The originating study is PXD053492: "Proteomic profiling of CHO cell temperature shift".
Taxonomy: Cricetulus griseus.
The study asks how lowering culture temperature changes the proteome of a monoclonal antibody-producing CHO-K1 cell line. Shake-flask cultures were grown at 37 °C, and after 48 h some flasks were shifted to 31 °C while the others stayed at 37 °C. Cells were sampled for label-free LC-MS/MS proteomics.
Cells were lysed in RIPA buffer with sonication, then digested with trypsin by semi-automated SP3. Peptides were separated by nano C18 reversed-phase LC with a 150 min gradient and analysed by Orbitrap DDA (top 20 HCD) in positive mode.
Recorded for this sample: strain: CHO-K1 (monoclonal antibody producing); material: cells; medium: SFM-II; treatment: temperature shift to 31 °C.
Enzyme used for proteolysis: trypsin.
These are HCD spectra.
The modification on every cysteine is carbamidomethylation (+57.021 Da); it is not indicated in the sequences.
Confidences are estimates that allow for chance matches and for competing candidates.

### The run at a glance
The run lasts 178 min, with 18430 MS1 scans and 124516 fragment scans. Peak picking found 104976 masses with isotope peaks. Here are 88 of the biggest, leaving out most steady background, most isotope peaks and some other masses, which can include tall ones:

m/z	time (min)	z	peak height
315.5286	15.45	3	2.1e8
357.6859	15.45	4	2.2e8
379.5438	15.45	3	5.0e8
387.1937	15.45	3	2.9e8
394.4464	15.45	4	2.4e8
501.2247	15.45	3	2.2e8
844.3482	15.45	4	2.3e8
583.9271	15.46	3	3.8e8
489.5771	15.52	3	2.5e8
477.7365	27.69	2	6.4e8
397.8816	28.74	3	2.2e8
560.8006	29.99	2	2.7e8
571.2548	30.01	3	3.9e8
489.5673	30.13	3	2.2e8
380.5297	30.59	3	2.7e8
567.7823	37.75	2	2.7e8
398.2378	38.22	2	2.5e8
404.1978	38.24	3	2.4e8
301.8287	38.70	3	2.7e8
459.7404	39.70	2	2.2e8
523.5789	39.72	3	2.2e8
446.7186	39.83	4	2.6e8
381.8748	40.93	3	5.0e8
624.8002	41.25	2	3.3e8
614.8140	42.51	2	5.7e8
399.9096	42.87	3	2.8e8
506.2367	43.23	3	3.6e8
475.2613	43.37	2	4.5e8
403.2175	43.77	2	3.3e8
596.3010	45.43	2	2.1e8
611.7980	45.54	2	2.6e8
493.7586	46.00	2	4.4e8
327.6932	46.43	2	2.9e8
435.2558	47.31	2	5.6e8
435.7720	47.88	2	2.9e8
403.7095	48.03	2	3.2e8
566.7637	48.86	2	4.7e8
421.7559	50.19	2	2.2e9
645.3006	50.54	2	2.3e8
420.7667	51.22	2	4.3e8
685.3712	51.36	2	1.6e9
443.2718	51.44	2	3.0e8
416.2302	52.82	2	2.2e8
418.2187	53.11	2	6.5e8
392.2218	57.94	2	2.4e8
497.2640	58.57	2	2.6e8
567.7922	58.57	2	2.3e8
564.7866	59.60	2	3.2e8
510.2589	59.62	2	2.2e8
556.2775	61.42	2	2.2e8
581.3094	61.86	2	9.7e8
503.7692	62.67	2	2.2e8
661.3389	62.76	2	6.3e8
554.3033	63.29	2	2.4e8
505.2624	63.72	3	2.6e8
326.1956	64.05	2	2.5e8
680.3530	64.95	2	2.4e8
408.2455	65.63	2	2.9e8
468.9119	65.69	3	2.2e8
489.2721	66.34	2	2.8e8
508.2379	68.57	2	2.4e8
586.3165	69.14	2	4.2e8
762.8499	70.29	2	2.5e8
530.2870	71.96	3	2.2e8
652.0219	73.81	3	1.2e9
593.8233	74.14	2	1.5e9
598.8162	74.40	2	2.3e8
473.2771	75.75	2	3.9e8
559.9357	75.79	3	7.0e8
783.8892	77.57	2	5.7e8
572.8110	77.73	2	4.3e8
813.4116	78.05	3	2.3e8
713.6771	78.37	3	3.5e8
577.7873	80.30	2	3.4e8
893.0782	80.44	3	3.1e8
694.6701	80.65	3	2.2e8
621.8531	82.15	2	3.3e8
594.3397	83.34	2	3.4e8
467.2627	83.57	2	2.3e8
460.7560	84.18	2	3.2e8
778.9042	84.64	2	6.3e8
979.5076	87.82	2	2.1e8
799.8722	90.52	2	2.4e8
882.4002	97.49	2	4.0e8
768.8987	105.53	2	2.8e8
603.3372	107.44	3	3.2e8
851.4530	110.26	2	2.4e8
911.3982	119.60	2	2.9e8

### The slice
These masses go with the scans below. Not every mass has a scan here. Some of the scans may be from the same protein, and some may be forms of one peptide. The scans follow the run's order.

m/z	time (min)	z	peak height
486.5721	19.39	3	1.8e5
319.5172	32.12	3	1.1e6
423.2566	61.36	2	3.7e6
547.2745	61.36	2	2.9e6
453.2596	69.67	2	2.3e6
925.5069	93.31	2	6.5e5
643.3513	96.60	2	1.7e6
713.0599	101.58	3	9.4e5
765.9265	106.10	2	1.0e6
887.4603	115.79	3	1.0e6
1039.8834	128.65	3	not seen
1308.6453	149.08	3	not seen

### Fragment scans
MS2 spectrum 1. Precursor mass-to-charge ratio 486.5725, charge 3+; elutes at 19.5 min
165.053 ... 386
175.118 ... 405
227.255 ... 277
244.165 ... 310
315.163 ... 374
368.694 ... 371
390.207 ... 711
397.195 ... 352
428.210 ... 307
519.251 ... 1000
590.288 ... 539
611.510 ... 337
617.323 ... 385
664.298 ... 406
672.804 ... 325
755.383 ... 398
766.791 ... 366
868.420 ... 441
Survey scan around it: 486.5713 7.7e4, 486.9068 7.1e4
Peak annotations:
| m/z | ion |
|---|---|
| 175.118 | y1+ +R |
| 390.207 | y3+ +SQ |
| 519.251 | y4+ +E |
| 590.288 | y5+ +A |
| 672.804 | y13++ |
| 868.420 | b9+ |
| 664.298 | y13-NH3++ |
| 368.694 | b8-H2O++ |
Best hit: LDRPAGGSNAESQR
P(correct): 90%
Could also be: none in contention

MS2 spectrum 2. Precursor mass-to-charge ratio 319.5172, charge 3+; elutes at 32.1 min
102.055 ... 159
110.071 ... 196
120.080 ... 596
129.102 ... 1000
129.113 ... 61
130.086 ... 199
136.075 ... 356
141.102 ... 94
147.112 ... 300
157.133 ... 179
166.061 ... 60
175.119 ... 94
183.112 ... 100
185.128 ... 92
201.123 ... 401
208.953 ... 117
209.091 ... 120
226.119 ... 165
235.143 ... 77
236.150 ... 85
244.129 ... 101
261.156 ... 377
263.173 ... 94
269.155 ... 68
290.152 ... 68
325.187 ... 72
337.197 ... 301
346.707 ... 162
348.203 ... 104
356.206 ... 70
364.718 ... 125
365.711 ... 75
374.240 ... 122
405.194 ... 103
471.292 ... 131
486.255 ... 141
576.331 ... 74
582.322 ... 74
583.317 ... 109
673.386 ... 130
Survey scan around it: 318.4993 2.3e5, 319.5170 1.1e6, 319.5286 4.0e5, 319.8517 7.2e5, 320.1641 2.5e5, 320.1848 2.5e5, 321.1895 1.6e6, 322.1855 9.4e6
Peak annotations:
| m/z | ion |
|---|---|
| 147.112 | y1+ +K |
| 261.156 | y2+ +N |
| 374.240 | y3+ +L |
| 471.292 | y4+ +P |
| 236.150 | y4++ |
| 364.718 | y6++ +KE |
| 486.255 | b4+ |
| 129.102 | y1-H2O+ |
| 130.086 | y1-NH3+ |
| 244.129 | y2-NH3+ |
| 582.322 | y5-H2O+ |
| 356.206 | y6-NH3++ |
| 201.123 | a2+ |
| 325.187 | int PLN |
| 102.055 | immonium E |
Best hit: DLKEPLNK
P(correct): 99%
Could also be: none in contention

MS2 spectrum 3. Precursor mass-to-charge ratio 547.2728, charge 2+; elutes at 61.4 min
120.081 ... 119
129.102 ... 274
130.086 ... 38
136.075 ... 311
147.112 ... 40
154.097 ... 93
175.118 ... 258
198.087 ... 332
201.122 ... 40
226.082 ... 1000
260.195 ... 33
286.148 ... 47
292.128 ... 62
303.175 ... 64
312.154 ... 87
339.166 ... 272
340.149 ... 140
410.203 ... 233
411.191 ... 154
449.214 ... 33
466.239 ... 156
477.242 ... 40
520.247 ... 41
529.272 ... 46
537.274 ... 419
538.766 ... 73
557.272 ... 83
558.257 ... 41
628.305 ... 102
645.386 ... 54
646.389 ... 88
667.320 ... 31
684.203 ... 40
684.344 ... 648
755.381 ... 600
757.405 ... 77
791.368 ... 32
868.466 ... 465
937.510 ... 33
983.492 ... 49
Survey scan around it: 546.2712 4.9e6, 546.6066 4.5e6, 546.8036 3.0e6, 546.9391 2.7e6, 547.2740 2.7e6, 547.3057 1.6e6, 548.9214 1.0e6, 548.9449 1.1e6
Peak annotations:
| m/z | ion |
|---|---|
| 175.118 | y1+ +R |
| 303.175 | y2+ +Q |
| 466.239 | y3+ +Y |
| 537.274 | y4+ +A |
| 286.148 | b2+ +RE |
| 557.272 | b5+ +AAE |
| 628.305 | b6+ +A |
| 791.368 | b7+ +Y |
| 449.214 | y3-NH3+ |
| 520.247 | y4-NH3+ |
| 411.191 | b4-NH3+ |
| 529.272 | a5+ |
| 538.766 | p-NH3++ |
| 136.075 | immonium Y |
Best hit: REAAEAYQR
P(correct): 99%
Could also be: none in contention

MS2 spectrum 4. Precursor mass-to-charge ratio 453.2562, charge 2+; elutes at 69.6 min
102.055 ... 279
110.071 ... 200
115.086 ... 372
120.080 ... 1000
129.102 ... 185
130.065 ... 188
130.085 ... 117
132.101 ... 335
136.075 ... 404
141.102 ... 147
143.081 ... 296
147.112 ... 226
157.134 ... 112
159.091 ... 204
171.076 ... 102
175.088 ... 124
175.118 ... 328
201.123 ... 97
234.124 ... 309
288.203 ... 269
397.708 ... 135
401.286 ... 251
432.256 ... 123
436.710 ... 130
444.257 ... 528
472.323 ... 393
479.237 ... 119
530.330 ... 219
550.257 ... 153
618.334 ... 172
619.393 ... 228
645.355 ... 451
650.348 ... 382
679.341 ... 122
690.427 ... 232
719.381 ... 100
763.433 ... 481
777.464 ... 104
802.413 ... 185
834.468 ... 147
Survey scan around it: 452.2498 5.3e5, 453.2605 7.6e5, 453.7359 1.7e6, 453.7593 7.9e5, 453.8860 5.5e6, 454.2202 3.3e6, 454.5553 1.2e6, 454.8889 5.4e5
Peak annotations:
| m/z | ion |
|---|---|
| 147.112 | y1+ +K |
| 650.348 | y5+ |
| 763.433 | y6+ +L |
| 834.468 | y7+ +A |
| 143.081 | b2+ +AA |
| 129.102 | y1-H2O+ |
| 130.085 | y1-NH3+ |
| 115.086 | a2+ |
| 102.055 | immonium E |
| 120.080 | immonium F |
Best hit: AALNEFLK
P(correct): 98%
Could also be: none in contention

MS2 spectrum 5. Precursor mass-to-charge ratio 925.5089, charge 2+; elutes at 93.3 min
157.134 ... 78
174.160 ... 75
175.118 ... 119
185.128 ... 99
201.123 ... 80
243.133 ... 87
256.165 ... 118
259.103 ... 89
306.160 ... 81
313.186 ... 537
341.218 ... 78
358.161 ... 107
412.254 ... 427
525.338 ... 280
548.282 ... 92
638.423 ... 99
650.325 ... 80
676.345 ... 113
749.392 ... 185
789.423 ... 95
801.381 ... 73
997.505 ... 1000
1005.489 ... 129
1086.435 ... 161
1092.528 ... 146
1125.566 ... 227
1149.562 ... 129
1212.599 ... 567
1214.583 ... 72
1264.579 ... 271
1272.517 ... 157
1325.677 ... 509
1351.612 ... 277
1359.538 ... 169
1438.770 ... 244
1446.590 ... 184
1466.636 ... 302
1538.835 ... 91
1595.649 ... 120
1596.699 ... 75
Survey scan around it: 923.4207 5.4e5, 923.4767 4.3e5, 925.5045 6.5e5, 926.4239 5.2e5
Peak annotations:
| m/z | ion |
|---|---|
| 175.118 | y1+ +R |
| 801.381 | y6+ |
| 997.505 | y8+ +PV |
| 1125.566 | y9+ +Q |
| 1212.599 | y10+ +S |
| 1325.677 | y11+ +L |
| 1438.770 | y12+ +I |
| 185.128 | b2+ +AL |
| 313.186 | b3+ +Q |
| 412.254 | b4+ +V |
| 525.338 | b5+ +I |
| 638.423 | b6+ +L |
| 157.134 | a2+ |
| 201.123 | int LS |
| 341.218 | int LQV |
Best hit: ALQVILSQPVTYQAYR
P(correct): 99%
Could also be: none in contention

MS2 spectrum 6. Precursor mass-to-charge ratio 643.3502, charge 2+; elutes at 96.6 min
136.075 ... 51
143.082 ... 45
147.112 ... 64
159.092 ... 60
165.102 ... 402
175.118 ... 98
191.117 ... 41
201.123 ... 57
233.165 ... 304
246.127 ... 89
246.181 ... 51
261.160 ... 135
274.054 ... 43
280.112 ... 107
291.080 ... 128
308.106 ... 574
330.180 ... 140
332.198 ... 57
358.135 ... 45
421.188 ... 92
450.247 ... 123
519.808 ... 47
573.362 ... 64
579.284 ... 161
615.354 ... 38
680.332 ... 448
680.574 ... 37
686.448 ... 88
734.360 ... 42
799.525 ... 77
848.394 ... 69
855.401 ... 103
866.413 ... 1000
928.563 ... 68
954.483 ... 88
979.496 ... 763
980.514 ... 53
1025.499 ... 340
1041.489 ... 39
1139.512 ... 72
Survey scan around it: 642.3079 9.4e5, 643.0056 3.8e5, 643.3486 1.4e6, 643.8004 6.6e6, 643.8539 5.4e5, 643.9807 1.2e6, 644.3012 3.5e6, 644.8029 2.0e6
Peak annotations:
| m/z | ion |
|---|---|
| 147.112 | y1+ +K |
| 246.181 | y2+ +V |
| 573.362 | y5+ +DVL |
| 686.448 | y6+ +I |
| 799.525 | y7+ +L |
| 928.563 | y8+ +E |
| 358.135 | b3+ +NDQ |
| 519.808 | y9-H2O++ |
Best hit: NDQELIDVLVK
P(correct): 90%
Could also be: none in contention
Likely interfering peptide: FCIWTEGAFR/2 at m/z 643.80, with y1+ 175.118, b2+ 308.106, b3+ 421.188, y4+ 450.247, y5+ 579.284, y6+ 680.332, y7+ 866.413, y8+ 979.496

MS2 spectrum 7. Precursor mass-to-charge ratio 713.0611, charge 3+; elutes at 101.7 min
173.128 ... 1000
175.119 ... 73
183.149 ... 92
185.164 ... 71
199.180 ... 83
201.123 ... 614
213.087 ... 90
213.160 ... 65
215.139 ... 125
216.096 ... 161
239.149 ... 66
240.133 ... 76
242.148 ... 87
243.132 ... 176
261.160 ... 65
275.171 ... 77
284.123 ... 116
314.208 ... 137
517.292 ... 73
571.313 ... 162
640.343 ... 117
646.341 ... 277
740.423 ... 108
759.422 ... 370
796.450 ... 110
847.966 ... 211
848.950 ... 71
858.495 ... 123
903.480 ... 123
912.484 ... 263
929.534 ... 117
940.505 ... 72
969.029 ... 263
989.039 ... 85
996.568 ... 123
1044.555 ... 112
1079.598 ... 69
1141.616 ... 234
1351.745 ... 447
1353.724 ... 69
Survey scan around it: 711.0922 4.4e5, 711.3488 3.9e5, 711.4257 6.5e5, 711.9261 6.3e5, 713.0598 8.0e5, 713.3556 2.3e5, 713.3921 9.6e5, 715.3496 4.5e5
Peak annotations:
| m/z | ion |
|---|---|
| 275.171 | y2+ +QK |
| 517.292 | y4+ +EL |
| 646.341 | y5+ +E |
| 759.422 | y6+ +L |
| 858.495 | y7+ +V |
| 929.534 | y8+ +A |
| 1044.555 | y9+ +D |
| 1141.616 | y10+ +P |
| 571.313 | y10++ |
| 1351.745 | y12+ +PL |
| 740.423 | y13++ +K |
| 847.966 | y15++ +SQ |
| 912.484 | y16++ +E |
| 969.029 | y17++ +L |
| 201.123 | b2+ +SL |
| 314.208 | b3+ +L |
| 996.568 | b9+ |
| 640.343 | b12++ +PDA |
| 903.480 | y16-H2O++ |
| 173.128 | a2+ |
| 185.164 | int VL-CO |
| 213.087 | int PD |
| 213.160 | int VL |
| 215.139 | int LE-CO |
| 216.096 | int SQ |
| 242.148 | int LQ |
| 243.132 | int LE |
| 284.123 | int PDA |
Best hit: SLLESQKPLPDAVLEELQK
P(correct): 99%
Could also be: none in contention

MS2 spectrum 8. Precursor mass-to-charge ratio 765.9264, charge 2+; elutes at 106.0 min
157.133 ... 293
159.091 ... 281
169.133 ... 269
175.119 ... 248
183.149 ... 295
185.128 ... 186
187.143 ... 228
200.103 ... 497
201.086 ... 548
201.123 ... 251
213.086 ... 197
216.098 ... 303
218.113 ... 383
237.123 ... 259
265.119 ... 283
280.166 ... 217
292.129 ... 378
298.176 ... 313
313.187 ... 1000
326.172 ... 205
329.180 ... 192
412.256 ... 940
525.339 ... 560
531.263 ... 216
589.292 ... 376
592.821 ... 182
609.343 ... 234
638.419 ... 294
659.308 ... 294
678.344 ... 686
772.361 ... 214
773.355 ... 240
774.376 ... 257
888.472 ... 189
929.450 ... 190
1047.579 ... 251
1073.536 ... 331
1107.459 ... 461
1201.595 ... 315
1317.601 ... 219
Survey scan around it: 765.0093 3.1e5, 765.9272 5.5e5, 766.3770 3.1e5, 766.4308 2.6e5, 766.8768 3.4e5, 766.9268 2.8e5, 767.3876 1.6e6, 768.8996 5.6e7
Compared with scan 5, this peptide measures about 319.17 Da lighter. Shared peaks include that scan's b2+, b3+, b4+, b5+ and b6+. Shifted by that mass: that scan's y8+ to 678.344 (y6+ here).
Peak annotations:
| m/z | ion |
|---|---|
| 218.113 | y2+ +QA |
| 678.344 | y6+ |
| 185.128 | b2+ +AL |
| 313.187 | b3+ +Q |
| 412.256 | b4+ +V |
| 525.339 | b5+ +I |
| 638.419 | b6+ +L |
| 200.103 | y2-H2O+ |
| 201.086 | y2-NH3+ |
| 157.133 | a2+ |
| 280.166 | int PVT-H2O |
| 298.176 | int PVT |
| 329.180 | int LSQ |
Best hit: ALQVILSQPVTYQA
P(correct): 99%
Could also be: none in contention

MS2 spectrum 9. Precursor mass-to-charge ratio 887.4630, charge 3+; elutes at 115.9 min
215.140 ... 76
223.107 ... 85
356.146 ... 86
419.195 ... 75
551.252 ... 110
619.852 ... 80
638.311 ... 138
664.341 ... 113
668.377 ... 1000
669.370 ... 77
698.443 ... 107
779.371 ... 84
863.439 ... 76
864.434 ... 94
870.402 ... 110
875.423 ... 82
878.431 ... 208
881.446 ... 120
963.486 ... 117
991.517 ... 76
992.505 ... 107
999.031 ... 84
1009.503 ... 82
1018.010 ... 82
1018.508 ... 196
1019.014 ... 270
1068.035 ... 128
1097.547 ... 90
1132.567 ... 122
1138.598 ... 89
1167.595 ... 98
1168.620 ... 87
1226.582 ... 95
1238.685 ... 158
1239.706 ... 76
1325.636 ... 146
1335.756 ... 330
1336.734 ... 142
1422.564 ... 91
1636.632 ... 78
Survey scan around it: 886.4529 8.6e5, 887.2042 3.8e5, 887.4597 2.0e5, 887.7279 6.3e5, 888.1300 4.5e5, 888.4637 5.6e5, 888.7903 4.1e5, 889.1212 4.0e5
Peak annotations:
| m/z | ion |
|---|---|
| 698.443 | y6+ |
| 1238.685 | y11+ |
| 619.852 | y11++ |
| 1335.756 | y12+ +P |
| 668.377 | y12++ |
| 870.402 | b9+ |
| 1226.582 | b12+ +QLD |
| 1325.636 | b13+ +V |
| 881.446 | p-H2O+++ |
| 638.311 | int PPQSLD |
Best hit: QEGPSSQGVQLDVPPQSLDPEVLLK
P(correct): 60%
Could also be: none in contention

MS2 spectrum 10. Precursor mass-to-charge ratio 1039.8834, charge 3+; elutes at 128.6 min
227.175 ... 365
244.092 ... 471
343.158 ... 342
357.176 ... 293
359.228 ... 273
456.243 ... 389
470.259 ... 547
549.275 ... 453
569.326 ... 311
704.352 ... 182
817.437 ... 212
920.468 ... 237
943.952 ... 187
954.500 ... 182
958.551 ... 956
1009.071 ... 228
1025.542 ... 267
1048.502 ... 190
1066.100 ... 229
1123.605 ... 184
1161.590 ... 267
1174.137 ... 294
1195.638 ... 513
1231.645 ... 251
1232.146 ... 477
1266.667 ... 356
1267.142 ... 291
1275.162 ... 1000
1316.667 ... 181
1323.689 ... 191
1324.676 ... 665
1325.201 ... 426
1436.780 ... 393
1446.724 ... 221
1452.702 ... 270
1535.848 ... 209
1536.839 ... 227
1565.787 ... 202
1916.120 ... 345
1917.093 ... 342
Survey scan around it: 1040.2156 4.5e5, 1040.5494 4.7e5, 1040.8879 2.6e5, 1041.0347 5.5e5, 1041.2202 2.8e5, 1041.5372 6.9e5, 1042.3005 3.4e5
Peak annotations:
| m/z | ion |
|---|---|
| 704.352 | y7+ |
| 817.437 | y8+ +L |
| 954.500 | y9+ +H |
| 1025.542 | y10+ +A |
| 1195.638 | y12+ +GL |
| 1323.689 | y13+ +Q |
| 1436.780 | y14+ +L |
| 1535.848 | y15+ +V |
| 1916.120 | y19+ |
| 958.551 | y19++ |
| 1009.071 | y20++ +T |
| 1066.100 | y21++ +N |
| 1123.605 | y22++ +D |
| 1174.137 | y23++ +T |
| 1231.645 | y24++ +D |
| 1275.162 | y25++ +S |
| 1324.676 | y26++ +V |
| 227.175 | b2+ +IL |
| 470.259 | b4+ +DQ |
| 569.326 | b5+ +V |
| 1266.667 | y25-NH3++ |
| 1452.702 | b14-NH3+ |
| 1565.787 | b15-NH3+ |
| 244.092 | int DQ |
| 343.158 | int DQV |
| 357.176 | int LDQ |
| 456.243 | int LDQV |
| 1232.146 | y24++ 13C |
| 1536.839 | y15+ 13C |
Best hit: ILDQVSDTDNTPGLLVLQGLAHLNTGAVDK
P(correct): 99%
Could also be: none in contention

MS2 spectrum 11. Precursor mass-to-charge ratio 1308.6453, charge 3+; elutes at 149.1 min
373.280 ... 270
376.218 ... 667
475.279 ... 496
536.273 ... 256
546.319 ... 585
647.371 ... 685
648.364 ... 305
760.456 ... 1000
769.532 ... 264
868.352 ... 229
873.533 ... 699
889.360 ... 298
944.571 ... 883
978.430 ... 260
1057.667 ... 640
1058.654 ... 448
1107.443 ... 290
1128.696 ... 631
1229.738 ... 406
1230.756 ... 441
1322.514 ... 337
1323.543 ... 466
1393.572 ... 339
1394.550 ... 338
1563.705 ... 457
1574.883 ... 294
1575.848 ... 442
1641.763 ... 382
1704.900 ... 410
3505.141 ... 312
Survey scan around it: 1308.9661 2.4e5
Peak annotations:
| m/z | ion |
|---|---|
| 376.218 | y3+ +TQK |
| 475.279 | y4+ +V |
| 546.319 | y5+ +A |
| 647.371 | y6+ +T |
| 760.456 | y7+ +L |
| 873.533 | y8+ +I |
| 944.571 | y9+ +A |
| 1057.667 | y10+ +L |
| 1128.696 | y11+ +A |
| 1229.738 | y12+ +T |
| 1574.883 | y15+ +DTE |
| 1107.443 | b10+ |
| 1322.514 | b13+ +SGA |
| 1393.572 | b14+ +A |
| 1563.705 | b16+ +AV |
| 889.360 | b8-H2O+ |
Best hit: AFELDDTDAESGAAAVDLSVELEDTETALAILTAVTQK via the M+1 peak
P(correct): 90%
Could also be: none in contention

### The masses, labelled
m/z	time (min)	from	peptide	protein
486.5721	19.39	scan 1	LDRPAGGSNAESQR	Edc4
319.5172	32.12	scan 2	DLKEPLNK	Bcl2l13
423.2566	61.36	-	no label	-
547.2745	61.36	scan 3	REAAEAYQR	Ttc37
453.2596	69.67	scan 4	AALNEFLK	Ttc37
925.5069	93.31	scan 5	ALQVILSQPVTYQAYR	Bcl2l13
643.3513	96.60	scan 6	NDQELIDVLVK	Ttc37
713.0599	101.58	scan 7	SLLESQKPLPDAVLEELQK	Ttc37
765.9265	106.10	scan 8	ALQVILSQPVTYQA	Bcl2l13
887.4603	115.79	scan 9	QEGPSSQGVQLDVPPQSLDPEVLLK (uncertain)	Bcl2l13, if the peptide is right
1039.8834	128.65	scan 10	ILDQVSDTDNTPGLLVLQGLAHLNTGAVDK	Ttc37
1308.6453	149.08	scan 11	AFELDDTDAESGAAAVDLSVELEDTETALAILTAVTQK via the M+1 peak	Ttc37

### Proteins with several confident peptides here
- Scans 2, 5 and 8: 3 peptides of Bcl-2-like protein 13 (Bcl2l13, G3HQ88). These scans cover residues 111-134 of its 433 residues. Scan 9 may belong here too.
- Scans 3, 4, 6, 7, 10 and 11: 6 peptides of Superkiller complex protein 3 (Ttc37, G3H761). These scans cover residues 375-404, 520-557, 997-1005, 1143-1150, 1372-1390 and 1533-1543 of its 1563 residues.